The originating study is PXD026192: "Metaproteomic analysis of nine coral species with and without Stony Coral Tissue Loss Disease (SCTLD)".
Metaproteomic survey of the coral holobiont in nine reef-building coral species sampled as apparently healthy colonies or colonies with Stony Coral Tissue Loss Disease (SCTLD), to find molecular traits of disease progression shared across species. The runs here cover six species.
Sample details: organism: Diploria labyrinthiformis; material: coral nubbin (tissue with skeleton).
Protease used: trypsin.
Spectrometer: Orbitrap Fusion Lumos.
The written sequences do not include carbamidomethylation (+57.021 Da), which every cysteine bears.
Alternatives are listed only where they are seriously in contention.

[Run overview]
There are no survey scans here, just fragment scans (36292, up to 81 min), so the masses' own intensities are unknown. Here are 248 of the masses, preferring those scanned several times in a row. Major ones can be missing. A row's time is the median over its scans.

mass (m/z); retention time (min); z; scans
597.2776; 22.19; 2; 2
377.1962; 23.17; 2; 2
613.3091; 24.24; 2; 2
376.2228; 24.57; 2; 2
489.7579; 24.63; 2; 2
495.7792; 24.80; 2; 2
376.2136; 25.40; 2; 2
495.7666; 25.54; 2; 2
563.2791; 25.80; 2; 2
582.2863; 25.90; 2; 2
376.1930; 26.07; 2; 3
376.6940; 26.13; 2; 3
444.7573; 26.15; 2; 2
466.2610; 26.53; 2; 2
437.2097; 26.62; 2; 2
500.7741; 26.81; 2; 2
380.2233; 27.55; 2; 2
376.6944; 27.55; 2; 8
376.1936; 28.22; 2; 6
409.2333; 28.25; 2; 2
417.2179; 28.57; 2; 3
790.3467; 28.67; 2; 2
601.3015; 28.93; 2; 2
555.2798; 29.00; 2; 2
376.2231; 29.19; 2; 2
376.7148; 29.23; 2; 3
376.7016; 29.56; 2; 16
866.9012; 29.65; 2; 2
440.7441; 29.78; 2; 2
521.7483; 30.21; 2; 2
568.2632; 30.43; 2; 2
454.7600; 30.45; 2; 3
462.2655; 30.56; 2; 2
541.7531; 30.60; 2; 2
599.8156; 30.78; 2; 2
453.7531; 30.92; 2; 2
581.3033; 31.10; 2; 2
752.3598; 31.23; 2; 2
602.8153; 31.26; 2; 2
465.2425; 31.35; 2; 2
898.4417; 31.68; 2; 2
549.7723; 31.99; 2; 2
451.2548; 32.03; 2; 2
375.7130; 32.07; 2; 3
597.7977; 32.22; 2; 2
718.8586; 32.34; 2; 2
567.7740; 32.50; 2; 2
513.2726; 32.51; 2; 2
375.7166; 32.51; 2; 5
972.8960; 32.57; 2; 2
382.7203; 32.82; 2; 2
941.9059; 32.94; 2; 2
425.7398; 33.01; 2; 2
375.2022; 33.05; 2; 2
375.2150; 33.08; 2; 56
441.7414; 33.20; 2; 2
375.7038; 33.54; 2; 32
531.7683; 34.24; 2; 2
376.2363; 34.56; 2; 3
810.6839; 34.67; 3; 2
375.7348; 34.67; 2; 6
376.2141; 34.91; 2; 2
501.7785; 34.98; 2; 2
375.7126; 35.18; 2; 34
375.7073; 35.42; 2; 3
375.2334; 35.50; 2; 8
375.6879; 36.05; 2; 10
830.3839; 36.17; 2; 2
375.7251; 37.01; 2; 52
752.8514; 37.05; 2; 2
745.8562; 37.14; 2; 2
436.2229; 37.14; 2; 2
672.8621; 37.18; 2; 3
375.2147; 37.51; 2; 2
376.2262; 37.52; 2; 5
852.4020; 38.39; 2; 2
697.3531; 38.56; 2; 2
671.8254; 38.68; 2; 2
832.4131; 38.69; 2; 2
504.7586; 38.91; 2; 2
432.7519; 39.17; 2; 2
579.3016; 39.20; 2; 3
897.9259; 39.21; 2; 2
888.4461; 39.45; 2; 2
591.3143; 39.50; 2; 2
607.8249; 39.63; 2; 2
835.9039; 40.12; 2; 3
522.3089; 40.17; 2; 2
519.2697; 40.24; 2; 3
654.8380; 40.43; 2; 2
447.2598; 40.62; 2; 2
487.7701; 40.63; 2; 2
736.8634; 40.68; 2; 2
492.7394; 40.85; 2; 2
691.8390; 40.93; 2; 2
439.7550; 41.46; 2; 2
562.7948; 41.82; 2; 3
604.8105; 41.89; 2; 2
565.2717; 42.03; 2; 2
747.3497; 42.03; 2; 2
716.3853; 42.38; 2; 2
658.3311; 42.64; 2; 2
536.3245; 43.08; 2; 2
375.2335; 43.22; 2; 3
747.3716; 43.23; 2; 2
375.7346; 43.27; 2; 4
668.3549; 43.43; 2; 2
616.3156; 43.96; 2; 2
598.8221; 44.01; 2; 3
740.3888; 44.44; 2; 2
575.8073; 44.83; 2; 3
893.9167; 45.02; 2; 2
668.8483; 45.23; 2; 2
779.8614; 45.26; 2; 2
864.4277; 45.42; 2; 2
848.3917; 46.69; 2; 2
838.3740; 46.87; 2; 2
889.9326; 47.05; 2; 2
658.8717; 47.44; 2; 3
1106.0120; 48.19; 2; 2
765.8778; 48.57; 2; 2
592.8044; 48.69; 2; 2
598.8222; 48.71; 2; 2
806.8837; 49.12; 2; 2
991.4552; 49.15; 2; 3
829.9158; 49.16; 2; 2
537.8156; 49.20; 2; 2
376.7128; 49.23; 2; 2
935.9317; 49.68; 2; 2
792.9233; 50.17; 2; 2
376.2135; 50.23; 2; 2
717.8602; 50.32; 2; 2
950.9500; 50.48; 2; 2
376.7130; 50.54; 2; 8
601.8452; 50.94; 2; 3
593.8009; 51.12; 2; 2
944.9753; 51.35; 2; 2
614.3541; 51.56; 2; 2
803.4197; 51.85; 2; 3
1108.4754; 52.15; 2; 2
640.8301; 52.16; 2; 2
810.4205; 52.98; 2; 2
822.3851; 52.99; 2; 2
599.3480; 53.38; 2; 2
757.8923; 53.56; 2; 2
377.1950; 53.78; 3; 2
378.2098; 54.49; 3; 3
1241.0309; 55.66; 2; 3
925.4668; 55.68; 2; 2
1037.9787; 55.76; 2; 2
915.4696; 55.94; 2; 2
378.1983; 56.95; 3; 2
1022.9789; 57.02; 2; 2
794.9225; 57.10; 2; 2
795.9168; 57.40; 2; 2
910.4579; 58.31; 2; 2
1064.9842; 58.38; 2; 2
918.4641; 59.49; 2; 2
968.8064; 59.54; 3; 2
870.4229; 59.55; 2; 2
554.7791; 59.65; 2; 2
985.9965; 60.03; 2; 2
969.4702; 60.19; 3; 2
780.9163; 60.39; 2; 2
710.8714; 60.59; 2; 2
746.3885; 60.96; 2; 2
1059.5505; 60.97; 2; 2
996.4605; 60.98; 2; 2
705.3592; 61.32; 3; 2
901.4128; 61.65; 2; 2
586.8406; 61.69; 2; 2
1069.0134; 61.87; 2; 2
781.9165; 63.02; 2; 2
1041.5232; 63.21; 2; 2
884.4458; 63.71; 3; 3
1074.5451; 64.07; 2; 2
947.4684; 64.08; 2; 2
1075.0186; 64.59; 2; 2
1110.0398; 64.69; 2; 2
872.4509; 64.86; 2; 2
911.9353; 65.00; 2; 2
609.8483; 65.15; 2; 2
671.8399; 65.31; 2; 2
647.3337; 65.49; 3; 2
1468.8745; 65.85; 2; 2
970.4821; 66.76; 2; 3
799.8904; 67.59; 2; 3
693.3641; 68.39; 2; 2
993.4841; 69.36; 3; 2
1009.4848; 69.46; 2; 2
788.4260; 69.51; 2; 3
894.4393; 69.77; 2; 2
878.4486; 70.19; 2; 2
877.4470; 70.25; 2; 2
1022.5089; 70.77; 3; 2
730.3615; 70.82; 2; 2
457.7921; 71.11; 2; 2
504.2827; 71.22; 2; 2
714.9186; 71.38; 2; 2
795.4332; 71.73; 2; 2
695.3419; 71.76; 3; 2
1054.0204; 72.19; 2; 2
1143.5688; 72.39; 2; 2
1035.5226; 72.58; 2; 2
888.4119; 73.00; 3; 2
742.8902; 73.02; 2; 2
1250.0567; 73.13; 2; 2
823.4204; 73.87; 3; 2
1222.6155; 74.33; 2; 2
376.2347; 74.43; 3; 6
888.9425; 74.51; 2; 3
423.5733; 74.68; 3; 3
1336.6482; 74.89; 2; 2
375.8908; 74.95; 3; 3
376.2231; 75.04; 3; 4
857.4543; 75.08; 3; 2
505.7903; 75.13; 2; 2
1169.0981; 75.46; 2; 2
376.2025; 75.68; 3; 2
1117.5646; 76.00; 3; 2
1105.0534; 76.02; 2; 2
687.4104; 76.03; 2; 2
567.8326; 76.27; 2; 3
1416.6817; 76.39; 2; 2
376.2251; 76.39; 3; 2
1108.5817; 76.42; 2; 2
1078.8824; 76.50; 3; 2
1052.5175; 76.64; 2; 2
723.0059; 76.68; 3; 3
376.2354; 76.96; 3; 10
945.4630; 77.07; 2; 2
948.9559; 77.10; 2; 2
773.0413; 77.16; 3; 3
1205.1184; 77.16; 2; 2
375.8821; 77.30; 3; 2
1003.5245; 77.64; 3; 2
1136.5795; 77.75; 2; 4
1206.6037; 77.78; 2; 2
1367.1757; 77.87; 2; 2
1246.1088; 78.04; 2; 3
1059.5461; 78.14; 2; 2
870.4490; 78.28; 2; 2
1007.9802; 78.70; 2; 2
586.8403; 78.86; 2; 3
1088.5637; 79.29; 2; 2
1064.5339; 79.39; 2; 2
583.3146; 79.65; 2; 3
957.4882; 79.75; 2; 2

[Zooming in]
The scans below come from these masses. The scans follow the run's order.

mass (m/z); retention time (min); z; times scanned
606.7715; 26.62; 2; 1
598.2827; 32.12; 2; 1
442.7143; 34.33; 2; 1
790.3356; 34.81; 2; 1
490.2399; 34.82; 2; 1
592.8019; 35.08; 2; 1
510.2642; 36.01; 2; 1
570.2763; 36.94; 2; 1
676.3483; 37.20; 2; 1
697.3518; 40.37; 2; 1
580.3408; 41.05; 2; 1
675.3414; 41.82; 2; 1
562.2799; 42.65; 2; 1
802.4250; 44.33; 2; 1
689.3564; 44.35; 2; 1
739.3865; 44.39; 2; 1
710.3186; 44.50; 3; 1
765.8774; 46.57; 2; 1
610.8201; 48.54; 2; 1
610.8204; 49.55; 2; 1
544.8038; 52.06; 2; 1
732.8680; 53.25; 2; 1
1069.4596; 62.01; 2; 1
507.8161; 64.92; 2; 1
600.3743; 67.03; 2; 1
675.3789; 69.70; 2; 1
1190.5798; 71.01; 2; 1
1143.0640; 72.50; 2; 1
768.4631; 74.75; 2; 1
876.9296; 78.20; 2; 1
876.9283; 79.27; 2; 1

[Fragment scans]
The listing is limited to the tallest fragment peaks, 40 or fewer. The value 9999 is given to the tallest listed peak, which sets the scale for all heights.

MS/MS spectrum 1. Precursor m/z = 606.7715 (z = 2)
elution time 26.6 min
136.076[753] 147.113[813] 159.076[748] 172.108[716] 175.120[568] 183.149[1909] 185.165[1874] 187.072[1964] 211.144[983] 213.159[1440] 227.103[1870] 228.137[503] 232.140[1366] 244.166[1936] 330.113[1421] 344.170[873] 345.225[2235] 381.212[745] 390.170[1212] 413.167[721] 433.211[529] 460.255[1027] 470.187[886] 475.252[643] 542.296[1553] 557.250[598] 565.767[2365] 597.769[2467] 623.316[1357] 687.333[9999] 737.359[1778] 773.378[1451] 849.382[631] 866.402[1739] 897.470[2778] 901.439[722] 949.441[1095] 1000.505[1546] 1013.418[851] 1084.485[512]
Peak assignments:
y1 +R: 175.120
y2 +G: 232.140
y3 +I: 345.225
y4 +N(deam): 460.255
y5 +Y: 623.316
y6 +N: 737.359
y7 +E: 866.402
y8 +M(ox): 1013.418
y9 +A: 1084.485
y7-NH3: 849.382
y8-CH4SO: 949.441
b3-NH3: 330.113
a2: 172.108
prec-H2O^2: 597.769
Y immonium: 136.076
Candidate: QAM(ox)ENYN(deam)IGR [0.99]

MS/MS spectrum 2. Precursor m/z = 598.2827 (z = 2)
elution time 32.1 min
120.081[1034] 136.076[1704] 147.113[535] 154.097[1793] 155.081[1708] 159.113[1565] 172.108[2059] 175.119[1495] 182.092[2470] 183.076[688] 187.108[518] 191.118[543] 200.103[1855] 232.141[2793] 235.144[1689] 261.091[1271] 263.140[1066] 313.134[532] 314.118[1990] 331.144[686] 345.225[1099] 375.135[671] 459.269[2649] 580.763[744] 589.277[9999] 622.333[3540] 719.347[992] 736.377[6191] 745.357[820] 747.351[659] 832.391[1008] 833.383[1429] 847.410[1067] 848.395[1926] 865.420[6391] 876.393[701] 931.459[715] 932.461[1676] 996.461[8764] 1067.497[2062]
Against scan 1, the neutral mass is about 16.98 Da lighter. Recurring here: that scan's y1, y2 and y3. Moved by the same mass: that scan's y8 to 996.461, y9 to 1067.497.
Peak assignments:
y1 +R: 175.119
y2 +G: 232.141
y3 +I: 345.225
y4 +N: 459.269
y5 +Y: 622.333
y6 +N: 736.377
y7 +E: 865.420
y8 +M: 996.461
y9 +A: 1067.497
b2 +QA: 200.103
b3 +M: 331.144
y6-NH3: 719.347
y7-H2O: 847.410
y7-NH3: 848.395
b2-H2O: 182.092
b2-NH3: 183.076
b3-H2O: 313.134
b3-NH3: 314.118
a2: 172.108
prec-H2O^2: 589.277
internal ME: 261.091
internal MEN: 375.135
Y immonium: 136.076
Candidate: QAMENYNIGR [0.99]

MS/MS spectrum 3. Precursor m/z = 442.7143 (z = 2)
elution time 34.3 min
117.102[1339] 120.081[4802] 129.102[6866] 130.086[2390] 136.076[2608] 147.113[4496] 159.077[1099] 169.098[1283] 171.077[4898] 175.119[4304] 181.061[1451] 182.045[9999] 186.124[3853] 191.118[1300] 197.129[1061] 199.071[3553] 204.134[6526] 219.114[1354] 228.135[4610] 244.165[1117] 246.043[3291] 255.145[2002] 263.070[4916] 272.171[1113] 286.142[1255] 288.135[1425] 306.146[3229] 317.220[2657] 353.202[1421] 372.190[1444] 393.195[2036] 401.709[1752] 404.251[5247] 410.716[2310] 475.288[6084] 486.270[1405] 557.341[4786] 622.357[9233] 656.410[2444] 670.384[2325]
Peak assignments:
y1 +K: 147.113
y2 +G: 204.134
y3 +L: 317.220
y4 +S: 404.251
y5 +A: 475.288
y6 +F: 622.357
b2 +DM(ox): 263.070
y1-H2O: 129.102
y1-NH3: 130.086
y2-H2O: 186.124
b2-CH4SO: 199.071
prec-CH4SO^2: 410.716
internal FAS-H2O: 288.135
internal FAS: 306.146
F immonium: 120.081
Candidate: DM(ox)FASLGK [0.99]

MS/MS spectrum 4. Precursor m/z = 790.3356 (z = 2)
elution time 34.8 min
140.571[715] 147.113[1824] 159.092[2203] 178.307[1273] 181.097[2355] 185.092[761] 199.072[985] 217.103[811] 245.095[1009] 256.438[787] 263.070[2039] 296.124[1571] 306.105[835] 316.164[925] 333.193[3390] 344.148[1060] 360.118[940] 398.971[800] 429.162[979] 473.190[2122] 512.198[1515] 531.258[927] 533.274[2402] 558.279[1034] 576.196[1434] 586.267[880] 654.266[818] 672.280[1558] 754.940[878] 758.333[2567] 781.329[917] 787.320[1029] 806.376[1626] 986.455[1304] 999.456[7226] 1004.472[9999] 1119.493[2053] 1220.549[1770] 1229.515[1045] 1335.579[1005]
Peak assignments:
y1 +K: 147.113
y2 +W: 333.193
y4 +AE: 533.274
y7 +SAD: 806.376
y9 +PT: 1004.472
y10 +D: 1119.493
y11 +T: 1220.549
y12 +D: 1335.579
b2 +M(ox)P: 245.095
b3 +D: 360.118
b5 +TD: 576.196
y2-NH3: 316.164
y9-H2O: 986.455
b2-CH4SO: 181.097
b3-CH4SO: 296.124
b5-CH4SO: 512.198
a2: 217.103
prec-CH4SO^2: 758.333
prec-H2O^2: 781.329
internal PDTD: 429.162
W immonium: 159.092
Candidate: M(ox)PDTDPTSADAEWK [0.99]

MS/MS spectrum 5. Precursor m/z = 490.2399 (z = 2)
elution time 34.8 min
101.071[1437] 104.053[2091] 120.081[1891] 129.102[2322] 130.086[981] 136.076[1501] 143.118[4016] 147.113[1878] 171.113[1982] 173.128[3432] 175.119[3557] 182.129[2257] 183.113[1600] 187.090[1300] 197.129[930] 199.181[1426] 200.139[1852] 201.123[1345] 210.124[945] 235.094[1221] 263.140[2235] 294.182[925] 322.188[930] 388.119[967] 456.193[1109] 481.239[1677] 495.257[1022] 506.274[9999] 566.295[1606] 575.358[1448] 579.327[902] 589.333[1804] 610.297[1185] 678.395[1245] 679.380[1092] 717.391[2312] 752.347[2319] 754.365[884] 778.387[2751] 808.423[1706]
Peak assignments:
y1 +R: 175.119
y2 +F: 322.188
y4 +PS: 506.274
y6 +MD: 752.347
b2-H2O: 210.124
b4-H2O: 456.193
a1: 101.071
a2: 200.139
prec-H2O^2: 481.239
M immonium: 104.053
F immonium: 120.081
Candidate: QVMDPSFR [0.98]

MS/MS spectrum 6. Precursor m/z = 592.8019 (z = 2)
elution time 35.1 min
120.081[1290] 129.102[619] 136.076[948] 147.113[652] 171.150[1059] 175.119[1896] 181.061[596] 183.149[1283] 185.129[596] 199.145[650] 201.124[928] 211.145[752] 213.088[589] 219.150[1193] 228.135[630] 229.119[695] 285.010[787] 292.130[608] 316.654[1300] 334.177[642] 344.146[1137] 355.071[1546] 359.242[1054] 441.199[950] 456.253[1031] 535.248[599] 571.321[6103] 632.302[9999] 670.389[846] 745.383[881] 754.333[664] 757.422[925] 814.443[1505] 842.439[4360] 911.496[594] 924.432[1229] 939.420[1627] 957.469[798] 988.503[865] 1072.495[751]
Peak assignments:
y1 +R: 175.119
y3 +LA: 359.242
y5 +PD: 571.321
y6 +V: 670.389
y7 +S: 757.422
y8 +G: 814.443
y9 +P: 911.496
y9^2: 456.253
Candidate: ESGPGSVPDLAR [0.99]

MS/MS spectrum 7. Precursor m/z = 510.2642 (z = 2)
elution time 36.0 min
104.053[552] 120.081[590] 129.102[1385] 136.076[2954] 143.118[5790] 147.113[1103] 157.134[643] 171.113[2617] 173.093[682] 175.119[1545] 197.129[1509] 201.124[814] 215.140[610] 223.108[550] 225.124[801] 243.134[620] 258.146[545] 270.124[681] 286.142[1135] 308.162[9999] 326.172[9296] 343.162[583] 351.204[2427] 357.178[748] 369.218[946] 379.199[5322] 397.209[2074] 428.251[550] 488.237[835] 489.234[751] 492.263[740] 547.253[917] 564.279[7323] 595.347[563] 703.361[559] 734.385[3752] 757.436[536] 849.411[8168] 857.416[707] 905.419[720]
Peak assignments:
y1 +R: 175.119
y4 +PYE: 564.279
y6 +GL: 734.385
y7 +D: 849.411
b2 +AV: 171.113
b3 +D: 286.142
b4 +G: 343.162
y4-NH3: 547.253
a2: 143.118
a3: 258.146
Y immonium: 136.076
Candidate: AVDGLPYER [0.99]

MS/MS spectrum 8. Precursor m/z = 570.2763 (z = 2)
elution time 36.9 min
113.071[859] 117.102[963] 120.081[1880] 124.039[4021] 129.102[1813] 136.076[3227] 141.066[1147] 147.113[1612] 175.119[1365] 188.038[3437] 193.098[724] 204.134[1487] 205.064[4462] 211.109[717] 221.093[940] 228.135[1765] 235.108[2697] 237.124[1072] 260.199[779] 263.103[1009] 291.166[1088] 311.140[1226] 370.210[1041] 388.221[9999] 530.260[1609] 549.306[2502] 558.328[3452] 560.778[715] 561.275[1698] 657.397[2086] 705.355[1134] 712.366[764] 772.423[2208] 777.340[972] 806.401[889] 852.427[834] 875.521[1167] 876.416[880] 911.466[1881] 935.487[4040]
Peak assignments:
y1 +K: 147.113
y2 +G: 204.134
y3 +S: 291.166
y4 +P: 388.221
y6 +GL: 558.328
y7 +V: 657.397
y8 +D: 772.423
y9 +Y: 935.487
b2 +GM(ox): 205.064
y1-H2O: 129.102
y4-H2O: 370.210
b2-CH4SO: 141.066
prec-H2O^2: 561.275
Y immonium: 136.076
Candidate: GM(ox)YDVGLPSGK [0.99]

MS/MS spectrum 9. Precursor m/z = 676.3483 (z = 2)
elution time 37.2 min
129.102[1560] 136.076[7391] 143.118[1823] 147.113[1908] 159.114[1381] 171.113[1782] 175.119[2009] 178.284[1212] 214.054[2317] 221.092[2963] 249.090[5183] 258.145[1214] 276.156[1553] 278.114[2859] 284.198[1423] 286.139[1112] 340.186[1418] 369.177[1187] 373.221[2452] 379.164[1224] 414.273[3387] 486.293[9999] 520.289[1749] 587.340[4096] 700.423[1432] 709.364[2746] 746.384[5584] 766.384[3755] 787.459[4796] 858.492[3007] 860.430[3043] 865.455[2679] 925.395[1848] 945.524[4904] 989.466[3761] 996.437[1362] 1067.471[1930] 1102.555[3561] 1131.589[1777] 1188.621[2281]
Peak assignments:
y1 +K: 147.113
y2 +E: 276.156
y4 +PL: 486.293
y5 +T: 587.340
y6 +I: 700.423
y7 +S: 787.459
y8 +A: 858.492
y9 +S: 945.524
y11 +GE: 1131.589
y12 +G: 1188.621
b2 +YG: 221.092
b3 +G: 278.114
y1-H2O: 129.102
y2-H2O: 258.145
internal PLE: 340.186
Y immonium: 136.076
Candidate: YGGESASITPLEK [0.99]

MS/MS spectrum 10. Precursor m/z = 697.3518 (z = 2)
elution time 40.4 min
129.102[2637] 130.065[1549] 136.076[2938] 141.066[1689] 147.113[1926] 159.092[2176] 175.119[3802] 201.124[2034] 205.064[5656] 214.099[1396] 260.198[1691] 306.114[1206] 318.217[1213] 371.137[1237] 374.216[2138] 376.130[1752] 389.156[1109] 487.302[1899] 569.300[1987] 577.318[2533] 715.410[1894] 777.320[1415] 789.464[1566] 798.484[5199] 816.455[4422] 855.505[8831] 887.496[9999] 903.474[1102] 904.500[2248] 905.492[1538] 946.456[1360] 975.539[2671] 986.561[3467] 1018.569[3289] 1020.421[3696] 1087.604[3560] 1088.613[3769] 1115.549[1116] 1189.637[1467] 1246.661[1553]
Peak assignments:
y1 +R: 175.119
y3 +AQ: 374.216
y4 +L: 487.302
y7 +PTI: 798.484
y8 +G: 855.505
y9 +Y: 1018.569
y11 +GN: 1189.637
y12 +G: 1246.661
b2 +M(ox)G: 205.064
b4 +GN: 376.130
b2-CH4SO: 141.066
Y immonium: 136.076
Candidate: M(ox)GGNYGPTILAQR [0.99]
Probably co-isolated: M(ox)GTTVATNALLER, charge 2, m/z 696.86; its peaks: b3 306.114, y6 715.410, y7 816.455, y8 887.496, y9 986.561

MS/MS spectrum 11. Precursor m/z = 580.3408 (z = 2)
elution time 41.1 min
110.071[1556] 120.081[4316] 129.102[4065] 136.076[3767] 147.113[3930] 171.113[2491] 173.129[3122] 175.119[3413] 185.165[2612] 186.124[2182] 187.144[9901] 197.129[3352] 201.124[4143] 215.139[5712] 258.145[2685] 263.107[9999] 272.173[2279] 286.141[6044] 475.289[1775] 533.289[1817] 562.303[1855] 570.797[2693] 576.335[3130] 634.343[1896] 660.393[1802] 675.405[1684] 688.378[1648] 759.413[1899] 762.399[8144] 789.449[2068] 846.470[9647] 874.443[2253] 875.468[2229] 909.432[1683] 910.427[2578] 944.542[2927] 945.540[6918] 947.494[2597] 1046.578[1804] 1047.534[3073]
Peak assignments:
y1 +K: 147.113
y4 +LQS: 475.289
y5 +T: 576.335
y6 +V: 675.405
y7 +N: 789.449
y8 +G: 846.470
y9 +V: 945.540
y10 +T: 1046.578
b2 +LT: 215.139
y1-H2O: 129.102
b2-H2O: 197.129
a2: 187.144
internal TVG: 258.145
Candidate: LTVGNVTLQSK [0.99]

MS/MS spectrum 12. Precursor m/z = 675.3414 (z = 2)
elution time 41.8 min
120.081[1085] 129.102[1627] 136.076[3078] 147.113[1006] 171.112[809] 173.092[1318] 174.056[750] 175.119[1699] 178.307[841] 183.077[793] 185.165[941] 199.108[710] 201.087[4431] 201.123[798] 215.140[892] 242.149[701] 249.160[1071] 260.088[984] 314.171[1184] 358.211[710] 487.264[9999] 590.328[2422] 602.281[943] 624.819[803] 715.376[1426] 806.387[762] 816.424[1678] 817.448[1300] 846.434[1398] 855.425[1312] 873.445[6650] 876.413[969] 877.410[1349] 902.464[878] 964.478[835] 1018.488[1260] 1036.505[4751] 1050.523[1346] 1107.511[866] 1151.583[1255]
Peak assignments:
y1 +R: 175.119
y4 +PNT: 487.264
y6 +LD: 715.376
y7 +T: 816.424
y8 +G: 873.445
y9 +Y: 1036.505
b2 +EA: 201.087
b3 +L: 314.171
y8-H2O: 855.425
y9-H2O: 1018.488
b2-H2O: 183.077
a2: 173.092
internal TL: 215.140
Y immonium: 136.076
Candidate: EALYGTLDPNTR [0.99]

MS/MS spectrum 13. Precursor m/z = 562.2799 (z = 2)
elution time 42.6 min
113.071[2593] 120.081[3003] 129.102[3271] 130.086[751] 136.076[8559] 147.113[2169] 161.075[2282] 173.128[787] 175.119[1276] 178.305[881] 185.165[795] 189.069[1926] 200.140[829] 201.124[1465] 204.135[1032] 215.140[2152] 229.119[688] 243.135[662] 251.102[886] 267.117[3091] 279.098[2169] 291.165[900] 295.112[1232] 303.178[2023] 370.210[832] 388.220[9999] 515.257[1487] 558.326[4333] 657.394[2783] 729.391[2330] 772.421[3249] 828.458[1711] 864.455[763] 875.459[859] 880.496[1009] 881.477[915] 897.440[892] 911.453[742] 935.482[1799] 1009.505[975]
Relative to scan 8, the neutral mass is about 15.99 Da lighter. Recurring here: that scan's y1, y2, y3, y4, y6, y7, y8 and y9. Moved by the same mass: scan 8's b2 to 189.069.
Peak assignments:
y1 +K: 147.113
y2 +G: 204.135
y3 +S: 291.165
y4 +P: 388.220
y6 +GL: 558.326
y7 +V: 657.394
y8 +D: 772.421
y9 +Y: 935.482
b2 +GM: 189.069
y1-H2O: 129.102
y1-NH3: 130.086
y4-H2O: 370.210
a2: 161.075
internal YD-CO: 251.102
internal MY-CO: 267.117
internal YD: 279.098
internal MY: 295.112
Y immonium: 136.076
Candidate: GMYDVGLPSGK [0.99]

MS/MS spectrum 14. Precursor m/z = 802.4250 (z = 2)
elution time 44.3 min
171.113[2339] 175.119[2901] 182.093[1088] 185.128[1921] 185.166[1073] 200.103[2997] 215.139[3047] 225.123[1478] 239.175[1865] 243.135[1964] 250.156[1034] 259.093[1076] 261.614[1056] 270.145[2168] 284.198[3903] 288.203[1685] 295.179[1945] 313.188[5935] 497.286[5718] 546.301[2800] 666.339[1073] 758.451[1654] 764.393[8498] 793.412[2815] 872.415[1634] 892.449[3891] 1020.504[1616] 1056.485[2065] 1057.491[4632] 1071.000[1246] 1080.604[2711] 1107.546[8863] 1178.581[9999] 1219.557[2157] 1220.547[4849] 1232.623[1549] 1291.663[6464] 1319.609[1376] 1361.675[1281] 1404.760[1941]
Peak assignments:
y1 +R: 175.119
y2 +L: 288.203
y6: 764.393
y7 +Q: 892.449
y8 +Q: 1020.504
y9 +S: 1107.546
y10 +A: 1178.581
y11 +L: 1291.663
y12 +L: 1404.760
b2 +QA: 200.103
b3 +L: 313.188
b2-H2O: 182.093
b3-H2O: 295.179
internal AL: 185.128
internal EL-CO: 215.139
internal EL-H2O: 225.123
internal EL: 243.135
Candidate: QALLASQQPSYELR [0.90]

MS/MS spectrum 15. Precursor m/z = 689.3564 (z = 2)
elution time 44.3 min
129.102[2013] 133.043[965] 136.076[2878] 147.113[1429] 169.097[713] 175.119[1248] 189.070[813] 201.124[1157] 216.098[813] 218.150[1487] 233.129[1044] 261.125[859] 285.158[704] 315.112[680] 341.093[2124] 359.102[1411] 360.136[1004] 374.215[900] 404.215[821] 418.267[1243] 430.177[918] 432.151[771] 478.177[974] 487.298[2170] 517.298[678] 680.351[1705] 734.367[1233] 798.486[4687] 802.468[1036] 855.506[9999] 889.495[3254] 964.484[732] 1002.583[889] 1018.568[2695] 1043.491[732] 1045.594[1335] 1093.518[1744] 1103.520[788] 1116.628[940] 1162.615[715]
Against scan 10, this peptide measures about 15.99 Da lighter. The peaks in common include scan 10's y1, y3, y4, y7, y8 and y9. Shifted by that mass: scan 10's b2 to 189.070, b4 to 360.136.
Peak assignments:
y1 +R: 175.119
y3 +AQ: 374.215
y4 +L: 487.298
y7 +PTI: 798.486
y8 +G: 855.506
y9 +Y: 1018.568
b2 +MG: 189.070
b4 +GN: 360.136
prec-H2O^2: 680.351
Y immonium: 136.076
Candidate: MGGNYGPTILAQR [0.99]

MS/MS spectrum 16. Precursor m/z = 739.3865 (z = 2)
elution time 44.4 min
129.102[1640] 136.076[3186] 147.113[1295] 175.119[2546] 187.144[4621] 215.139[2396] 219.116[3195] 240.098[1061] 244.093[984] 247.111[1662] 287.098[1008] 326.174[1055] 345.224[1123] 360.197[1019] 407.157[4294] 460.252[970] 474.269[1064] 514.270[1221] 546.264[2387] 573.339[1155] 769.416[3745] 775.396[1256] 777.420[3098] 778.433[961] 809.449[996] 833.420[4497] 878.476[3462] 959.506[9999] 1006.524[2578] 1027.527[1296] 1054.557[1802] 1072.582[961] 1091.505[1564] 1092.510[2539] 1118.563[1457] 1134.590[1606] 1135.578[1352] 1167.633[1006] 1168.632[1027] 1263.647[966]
Peak assignments:
y1 +R: 175.119
y3 +VA: 345.224
y4 +E: 474.269
y5 +V: 573.339
y7 +GF: 777.420
y8 +T: 878.476
y9 +Q: 1006.524
y10 +Q: 1134.590
y11 +E: 1263.647
b2 +TL: 215.139
b3-H2O: 326.174
a2: 187.144
Candidate: TLEQQTGFVEVAR [0.99]

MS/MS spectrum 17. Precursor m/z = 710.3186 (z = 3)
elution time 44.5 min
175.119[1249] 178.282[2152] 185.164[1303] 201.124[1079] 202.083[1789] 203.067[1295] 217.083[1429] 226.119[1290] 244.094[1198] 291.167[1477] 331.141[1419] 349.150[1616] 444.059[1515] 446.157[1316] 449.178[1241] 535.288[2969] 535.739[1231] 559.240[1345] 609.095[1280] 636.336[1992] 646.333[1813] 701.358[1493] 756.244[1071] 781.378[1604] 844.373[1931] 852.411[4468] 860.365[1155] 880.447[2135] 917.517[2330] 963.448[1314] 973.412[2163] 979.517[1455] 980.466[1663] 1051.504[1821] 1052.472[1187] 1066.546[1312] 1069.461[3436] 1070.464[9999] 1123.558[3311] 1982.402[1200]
Peak assignments:
y3 +GSK: 291.167
y5 +PF: 535.288
y6 +T: 636.336
y8 +SE: 852.411
y9 +Q: 980.466
y10 +A: 1051.504
b2 +DS: 203.067
b4 +EN: 446.157
b5 +I: 559.240
y9-NH3: 963.448
Candidate: DSENIVSM(ox)N(deam)AAQSETPFGSK [0.85]; none of these [0.15]

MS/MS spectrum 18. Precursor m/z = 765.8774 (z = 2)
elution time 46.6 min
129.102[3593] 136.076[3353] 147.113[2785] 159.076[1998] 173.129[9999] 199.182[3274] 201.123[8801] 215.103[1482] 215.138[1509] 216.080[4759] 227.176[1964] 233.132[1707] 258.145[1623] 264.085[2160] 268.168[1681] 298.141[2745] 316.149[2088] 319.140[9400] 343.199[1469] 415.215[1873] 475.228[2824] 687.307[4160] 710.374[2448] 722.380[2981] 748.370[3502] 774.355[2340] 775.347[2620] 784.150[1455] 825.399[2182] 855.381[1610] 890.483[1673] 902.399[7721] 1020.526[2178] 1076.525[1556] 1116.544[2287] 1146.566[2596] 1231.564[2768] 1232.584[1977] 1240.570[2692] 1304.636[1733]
Peak assignments:
y2 +HY: 319.140
y4 +GV: 475.228
y6 +PD: 687.307
y7 +S: 774.355
y9 +GA: 902.399
y11 +TL: 1116.544
y12 +D: 1231.564
b2 +TV: 201.123
b4 +VD: 415.215
a2: 173.129
internal AS: 159.076
internal VD: 215.103
internal TL: 215.138
internal VDT-H2O: 298.141
internal VDT: 316.149
internal TLGA: 343.199
Y immonium: 136.076
Candidate: TVVDTLGASPDGVHY [0.99]

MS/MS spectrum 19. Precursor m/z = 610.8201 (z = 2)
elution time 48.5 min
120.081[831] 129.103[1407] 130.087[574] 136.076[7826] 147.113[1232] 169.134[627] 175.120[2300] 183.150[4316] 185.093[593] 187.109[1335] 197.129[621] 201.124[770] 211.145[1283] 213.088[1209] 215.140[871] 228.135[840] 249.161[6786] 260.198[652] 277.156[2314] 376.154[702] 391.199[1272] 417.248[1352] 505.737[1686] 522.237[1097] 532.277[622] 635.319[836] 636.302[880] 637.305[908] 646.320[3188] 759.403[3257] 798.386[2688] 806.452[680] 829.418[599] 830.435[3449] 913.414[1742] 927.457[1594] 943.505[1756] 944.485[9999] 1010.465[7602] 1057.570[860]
Peak assignments:
y1 +R: 175.120
y3 +IE: 417.248
y4 +D: 532.277
y5 +N: 646.320
y6 +L: 759.403
y7 +A: 830.435
y8 +N: 944.485
y9 +L: 1057.570
b2 +YL: 277.156
b3 +N: 391.199
y8-NH3: 927.457
a2: 249.161
internal LN: 228.135
Y immonium: 136.076
Candidate: YLNALNDIER [0.99]

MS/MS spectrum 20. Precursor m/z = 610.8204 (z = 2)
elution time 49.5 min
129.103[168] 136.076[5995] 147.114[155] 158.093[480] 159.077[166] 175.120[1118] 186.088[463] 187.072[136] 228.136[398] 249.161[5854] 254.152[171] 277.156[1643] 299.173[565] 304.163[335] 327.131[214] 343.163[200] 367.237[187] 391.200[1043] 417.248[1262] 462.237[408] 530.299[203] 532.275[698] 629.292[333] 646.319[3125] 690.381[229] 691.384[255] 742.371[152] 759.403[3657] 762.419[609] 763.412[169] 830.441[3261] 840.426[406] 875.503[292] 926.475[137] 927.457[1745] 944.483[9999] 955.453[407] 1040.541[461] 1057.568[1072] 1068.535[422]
Same precursor as scan 19. Shared peaks include scan 19's y1, y3, y4, y5, y6, y7, y8 and y9.
Peak assignments:
y1 +R: 175.120
y2 +E: 304.163
y3 +I: 417.248
y4 +D: 532.275
y5 +N: 646.319
y6 +L: 759.403
y7 +A: 830.441
y8 +N: 944.483
y9 +L: 1057.568
b2 +YL: 277.156
b3 +N: 391.200
b4 +A: 462.237
y1-NH3: 158.093
y5-NH3: 629.292
y6-NH3: 742.371
y8-H2O: 926.475
y8-NH3: 927.457
y9-NH3: 1040.541
a2: 249.161
internal NA: 186.088
internal LN: 228.136
internal LNA: 299.173
internal LND: 343.163
Y immonium: 136.076
Candidate: YLNALNDIER [0.99]

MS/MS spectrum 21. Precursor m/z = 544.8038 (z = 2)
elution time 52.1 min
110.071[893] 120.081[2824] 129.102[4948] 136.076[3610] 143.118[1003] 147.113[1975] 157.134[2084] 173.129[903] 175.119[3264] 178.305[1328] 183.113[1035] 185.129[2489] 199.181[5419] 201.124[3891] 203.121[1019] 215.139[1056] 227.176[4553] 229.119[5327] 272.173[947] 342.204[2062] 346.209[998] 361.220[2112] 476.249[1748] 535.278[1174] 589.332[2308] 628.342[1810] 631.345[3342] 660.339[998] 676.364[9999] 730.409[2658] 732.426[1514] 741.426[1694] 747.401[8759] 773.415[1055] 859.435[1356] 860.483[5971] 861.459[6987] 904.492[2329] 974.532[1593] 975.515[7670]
Peak assignments:
y1 +R: 175.119
y3 +SV: 361.220
y4 +D: 476.249
y5 +L: 589.332
y6 +S: 676.364
y7 +A: 747.401
y8 +L: 860.483
y9 +D: 975.515
b2 +LD: 229.119
b3 +L: 342.204
a2: 201.124
internal LA-CO: 157.134
internal LA: 185.129
Candidate: LDLASLDSVR [0.99]

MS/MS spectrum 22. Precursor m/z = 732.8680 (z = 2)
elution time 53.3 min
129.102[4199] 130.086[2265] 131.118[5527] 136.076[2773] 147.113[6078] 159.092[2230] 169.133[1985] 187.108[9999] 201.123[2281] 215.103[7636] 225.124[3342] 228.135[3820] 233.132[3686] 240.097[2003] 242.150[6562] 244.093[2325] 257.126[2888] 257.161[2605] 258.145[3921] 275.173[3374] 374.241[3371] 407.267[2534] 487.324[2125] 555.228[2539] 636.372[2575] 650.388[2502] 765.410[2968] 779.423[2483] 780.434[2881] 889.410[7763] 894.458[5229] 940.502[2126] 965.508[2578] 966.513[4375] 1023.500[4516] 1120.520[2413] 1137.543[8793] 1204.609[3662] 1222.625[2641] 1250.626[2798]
Peak assignments:
y1 +K: 147.113
y3 +FL: 407.267
y5 +TQ: 636.372
y6 +E: 765.410
y7 +E: 894.458
y8 +E: 1023.500
y9 +N: 1137.543
y10 +I: 1250.626
b2 +DV: 215.103
y1-H2O: 129.102
y1-NH3: 130.086
y9-NH3: 1120.520
a2: 187.108
Candidate: DVINEEETQFLK [0.99]

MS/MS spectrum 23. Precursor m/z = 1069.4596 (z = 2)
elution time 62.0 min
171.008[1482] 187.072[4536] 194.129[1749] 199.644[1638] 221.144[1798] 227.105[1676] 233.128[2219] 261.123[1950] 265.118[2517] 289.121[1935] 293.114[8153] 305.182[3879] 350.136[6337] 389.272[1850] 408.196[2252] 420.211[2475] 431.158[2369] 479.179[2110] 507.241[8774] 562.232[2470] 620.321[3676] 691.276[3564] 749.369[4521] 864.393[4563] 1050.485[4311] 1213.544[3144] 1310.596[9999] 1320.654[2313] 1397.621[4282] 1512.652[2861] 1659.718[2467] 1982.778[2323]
Peak assignments:
y3 +SAK: 305.182
y7: 749.369
y8 +D: 864.393
y9 +W: 1050.485
y10 +Y: 1213.544
y11 +P: 1310.596
y12 +S: 1397.621
y13 +D: 1512.652
y14 +F: 1659.718
b2 +GE: 187.072
b3 +Y: 350.136
b4 +E: 479.179
internal PY-CO: 233.128
internal PY: 261.123
internal EY-CO: 265.118
internal EY: 293.114
internal PYWD: 562.232
Candidate: GEYEFDSPYWDDISESAK [0.90]

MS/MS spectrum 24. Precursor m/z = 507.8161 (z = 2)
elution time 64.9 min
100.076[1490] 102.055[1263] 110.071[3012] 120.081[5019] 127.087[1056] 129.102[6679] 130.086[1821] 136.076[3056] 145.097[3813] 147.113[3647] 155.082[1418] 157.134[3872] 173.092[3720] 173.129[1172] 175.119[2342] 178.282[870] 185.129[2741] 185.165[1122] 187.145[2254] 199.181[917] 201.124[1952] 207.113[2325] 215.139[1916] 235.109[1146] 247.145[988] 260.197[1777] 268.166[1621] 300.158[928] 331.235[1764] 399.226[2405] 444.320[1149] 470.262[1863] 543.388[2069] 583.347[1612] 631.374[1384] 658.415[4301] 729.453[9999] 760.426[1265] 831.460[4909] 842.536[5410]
Peak assignments:
y1 +K: 147.113
y2 +L: 260.197
y3 +A: 331.235
y4 +L: 444.320
y5 +V: 543.388
y6 +D: 658.415
y7 +A: 729.453
y8 +L: 842.536
b2 +AT: 173.092
y1-H2O: 129.102
y1-NH3: 130.086
b2-H2O: 155.082
b3-H2O: 268.166
a2: 145.097
internal LA-CO: 157.134
internal LA: 185.129
internal TL-CO: 187.145
internal TL: 215.139
internal LAD: 300.158
internal LADV: 399.226
Candidate: ATLADVLALK [0.99]

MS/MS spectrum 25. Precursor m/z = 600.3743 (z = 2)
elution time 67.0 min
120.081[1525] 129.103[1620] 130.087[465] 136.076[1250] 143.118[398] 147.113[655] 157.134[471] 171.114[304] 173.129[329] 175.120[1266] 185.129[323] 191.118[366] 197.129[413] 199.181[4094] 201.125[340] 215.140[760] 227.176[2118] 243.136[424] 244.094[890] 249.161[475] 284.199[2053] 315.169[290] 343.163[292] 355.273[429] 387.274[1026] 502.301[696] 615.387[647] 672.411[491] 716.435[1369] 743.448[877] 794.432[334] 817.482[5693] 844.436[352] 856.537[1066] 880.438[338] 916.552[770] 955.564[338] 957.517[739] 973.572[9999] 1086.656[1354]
Peak assignments:
y1 +R: 175.120
y3 +IV: 387.274
y4 +D: 502.301
y5 +L: 615.387
y6 +T: 716.435
y7 +T: 817.482
y8 +V: 916.552
y9 +G: 973.572
y10 +L: 1086.656
b2 +IL: 227.176
b3 +G: 284.199
y9-H2O: 955.564
a2: 199.181
internal LG-CO: 143.118
internal LG: 171.114
internal VT-CO: 173.129
internal TL-H2O: 197.129
internal VT: 201.125
internal TL: 215.140
Candidate: ILGVTTLDIVR [0.99]

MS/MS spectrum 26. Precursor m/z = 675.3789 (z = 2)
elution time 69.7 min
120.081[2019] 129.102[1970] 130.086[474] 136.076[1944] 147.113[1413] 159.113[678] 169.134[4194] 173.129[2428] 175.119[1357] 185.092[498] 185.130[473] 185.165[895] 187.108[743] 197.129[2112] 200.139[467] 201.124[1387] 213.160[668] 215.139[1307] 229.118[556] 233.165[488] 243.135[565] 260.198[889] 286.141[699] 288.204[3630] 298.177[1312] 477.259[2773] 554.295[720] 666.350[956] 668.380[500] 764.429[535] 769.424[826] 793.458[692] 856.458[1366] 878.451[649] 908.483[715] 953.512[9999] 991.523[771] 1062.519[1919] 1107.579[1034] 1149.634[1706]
Peak assignments:
y1 +K: 147.113
y2 +L: 260.198
y6: 668.380
y7 +T: 769.424
y8 +S: 856.458
y9 +P: 953.512
y9^2: 477.259
y11 +PV: 1149.634
b2 +SL: 201.124
b3 +P: 298.177
y1-H2O: 129.102
y1-NH3: 130.086
a2: 173.129
internal PV-CO: 169.134
internal PS: 185.092
internal PV: 197.129
internal PST: 286.141
F immonium: 120.081
Candidate: SLPVPSTFGGFLK [0.99]

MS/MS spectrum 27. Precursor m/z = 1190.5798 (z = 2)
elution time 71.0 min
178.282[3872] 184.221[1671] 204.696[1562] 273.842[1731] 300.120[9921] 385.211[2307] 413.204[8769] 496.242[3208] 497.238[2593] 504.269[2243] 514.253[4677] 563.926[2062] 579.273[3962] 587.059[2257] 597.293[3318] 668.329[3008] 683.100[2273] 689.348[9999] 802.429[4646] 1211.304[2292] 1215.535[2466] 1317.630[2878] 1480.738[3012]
Peak assignments:
y4: 504.269
y6 +GQ: 689.348
y7 +I: 802.429
b3 +(ac)-AAD: 300.120
b4 +L: 413.204
b5 +T: 514.253
b5-H2O: 496.242
b6-H2O: 597.293
b7-H2O: 668.329
a4: 385.211
Candidate: (ac)-AADLTTADVYEDASLIGQDIEK [0.90]

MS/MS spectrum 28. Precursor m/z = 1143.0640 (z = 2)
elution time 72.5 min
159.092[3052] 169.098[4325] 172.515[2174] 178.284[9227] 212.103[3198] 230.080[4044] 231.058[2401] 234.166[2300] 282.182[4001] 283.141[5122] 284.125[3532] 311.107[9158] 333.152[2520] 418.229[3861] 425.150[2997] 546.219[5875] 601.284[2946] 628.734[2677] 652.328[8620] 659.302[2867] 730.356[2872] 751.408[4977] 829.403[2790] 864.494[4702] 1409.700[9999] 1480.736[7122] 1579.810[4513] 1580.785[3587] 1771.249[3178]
Peak assignments:
y4: 418.229
y6 +SF: 652.328
y7 +V: 751.408
y8 +I: 864.494
y13: 1409.700
y14 +A: 1480.736
y15 +V: 1579.810
b2 +YM(ox): 311.107
b3 +N: 425.150
internal PA: 169.098
internal NP: 212.103
internal PAI: 282.182
internal NPA: 283.141
internal APD: 284.125
internal PDAFD: 546.219
internal PDAFDI: 659.302
Candidate: YM(ox)NPAIVAPDAFDIVSFGVDK [0.90]

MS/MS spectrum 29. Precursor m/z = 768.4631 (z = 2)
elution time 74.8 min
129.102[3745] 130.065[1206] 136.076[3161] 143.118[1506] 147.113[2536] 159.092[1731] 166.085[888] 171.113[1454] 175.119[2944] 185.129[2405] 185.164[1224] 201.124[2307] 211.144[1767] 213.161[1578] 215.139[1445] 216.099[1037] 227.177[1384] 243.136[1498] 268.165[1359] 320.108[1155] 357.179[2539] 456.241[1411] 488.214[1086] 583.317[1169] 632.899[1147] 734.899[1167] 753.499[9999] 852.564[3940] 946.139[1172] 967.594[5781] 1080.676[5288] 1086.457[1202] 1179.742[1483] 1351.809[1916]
Peak assignments:
y1 +R: 175.119
y7: 753.499
y8 +V: 852.564
y9 +D: 967.594
y10 +L: 1080.676
y11 +V: 1179.742
y13 +GD: 1351.809
b2 +LA: 185.129
b4 +GD: 357.179
b5 +V: 456.241
internal VL-CO: 185.164
internal PI: 211.144
internal VL: 213.161
Candidate: LAGDVLDVPIVIVGR [0.99]

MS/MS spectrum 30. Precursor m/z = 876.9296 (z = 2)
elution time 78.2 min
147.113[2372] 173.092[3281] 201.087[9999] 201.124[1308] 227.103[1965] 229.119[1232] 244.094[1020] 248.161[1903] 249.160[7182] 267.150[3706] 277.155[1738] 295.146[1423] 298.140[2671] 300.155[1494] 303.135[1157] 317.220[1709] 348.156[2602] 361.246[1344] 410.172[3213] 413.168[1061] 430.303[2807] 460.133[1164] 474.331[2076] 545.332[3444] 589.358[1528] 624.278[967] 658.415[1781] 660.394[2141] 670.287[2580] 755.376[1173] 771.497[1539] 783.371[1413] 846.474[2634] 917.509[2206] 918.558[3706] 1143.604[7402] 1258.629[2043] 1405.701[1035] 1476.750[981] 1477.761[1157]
Peak assignments:
y1 +K: 147.113
y2 +T: 248.161
y3 +L: 361.246
y4 +L: 474.331
y5 +D: 589.358
y6 +A: 660.394
y7 +W: 846.474
y8 +A: 917.509
y10 +PE: 1143.604
y11 +D: 1258.629
y12 +F: 1405.701
b2 +AE: 201.087
b3 +F: 348.156
a2: 173.092
internal DL-CO: 201.124
internal PE: 227.103
internal DL: 229.119
internal FF-CO: 267.150
internal FF: 295.146
internal PEA: 298.140
internal ADL: 300.155
internal FFD: 410.172
internal DPEA: 413.168
internal PEAWAD: 670.287
Candidate: AEFFDPEAWADLLTK [0.99]

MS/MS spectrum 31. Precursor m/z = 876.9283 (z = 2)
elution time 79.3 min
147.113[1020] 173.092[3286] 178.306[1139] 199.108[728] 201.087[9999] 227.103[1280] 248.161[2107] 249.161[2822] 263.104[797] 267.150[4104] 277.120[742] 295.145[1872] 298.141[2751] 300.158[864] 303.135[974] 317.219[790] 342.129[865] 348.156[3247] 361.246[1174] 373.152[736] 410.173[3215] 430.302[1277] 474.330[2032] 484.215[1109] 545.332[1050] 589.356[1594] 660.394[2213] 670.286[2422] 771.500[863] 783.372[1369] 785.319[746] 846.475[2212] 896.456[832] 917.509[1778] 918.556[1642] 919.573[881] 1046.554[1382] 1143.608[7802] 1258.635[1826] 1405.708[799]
The same precursor as scan 30. The peaks in common include that scan's y4, y5, y6, y7, y8, y10, y11 and y12.
Peak assignments:
y1 +K: 147.113
y2 +T: 248.161
y3 +L: 361.246
y4 +L: 474.330
y5 +D: 589.356
y6 +A: 660.394
y7 +W: 846.475
y8 +A: 917.509
y9 +E: 1046.554
y10 +P: 1143.608
y11 +D: 1258.635
y12 +F: 1405.708
b2 +AE: 201.087
b3 +F: 348.156
a2: 173.092
internal PE-CO: 199.108
internal PE: 227.103
internal FD: 263.104
internal FF-CO: 267.150
internal EF: 277.120
internal FF: 295.145
internal PEA: 298.141
internal ADL: 300.158
internal DPE: 342.129
internal WAD: 373.152
internal FFD: 410.173
internal PEAWAD: 670.286
Candidate: AEFFDPEAWADLLTK [0.99]

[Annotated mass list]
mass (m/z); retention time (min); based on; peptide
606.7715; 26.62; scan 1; QAM(ox)ENYN(deam)IGR
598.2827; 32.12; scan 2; QAMENYNIGR
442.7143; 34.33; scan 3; DM(ox)FASLGK
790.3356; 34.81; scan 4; M(ox)PDTDPTSADAEWK
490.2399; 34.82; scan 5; QVMDPSFR
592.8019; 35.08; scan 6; ESGPGSVPDLAR
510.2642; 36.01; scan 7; AVDGLPYER
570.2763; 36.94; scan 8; GM(ox)YDVGLPSGK
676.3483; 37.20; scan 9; YGGESASITPLEK
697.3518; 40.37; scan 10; M(ox)GGNYGPTILAQR
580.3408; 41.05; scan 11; LTVGNVTLQSK
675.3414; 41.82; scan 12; EALYGTLDPNTR
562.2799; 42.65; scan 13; GMYDVGLPSGK
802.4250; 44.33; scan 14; QALLASQQPSYELR
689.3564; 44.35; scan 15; MGGNYGPTILAQR
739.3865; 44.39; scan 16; TLEQQTGFVEVAR
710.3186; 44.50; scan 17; DSENIVSM(ox)N(deam)AAQSETPFGSK
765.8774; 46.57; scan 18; TVVDTLGASPDGVHY
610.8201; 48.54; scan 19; YLNALNDIER
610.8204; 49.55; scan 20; YLNALNDIER
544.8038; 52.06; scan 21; LDLASLDSVR
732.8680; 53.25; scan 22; DVINEEETQFLK
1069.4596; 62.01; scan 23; GEYEFDSPYWDDISESAK
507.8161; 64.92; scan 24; ATLADVLALK
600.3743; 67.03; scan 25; ILGVTTLDIVR
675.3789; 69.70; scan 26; SLPVPSTFGGFLK
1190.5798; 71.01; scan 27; (ac)-AADLTTADVYEDASLIGQDIEK
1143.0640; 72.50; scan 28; YM(ox)NPAIVAPDAFDIVSFGVDK
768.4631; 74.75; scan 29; LAGDVLDVPIVIVGR
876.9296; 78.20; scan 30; AEFFDPEAWADLLTK
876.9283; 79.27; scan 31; AEFFDPEAWADLLTK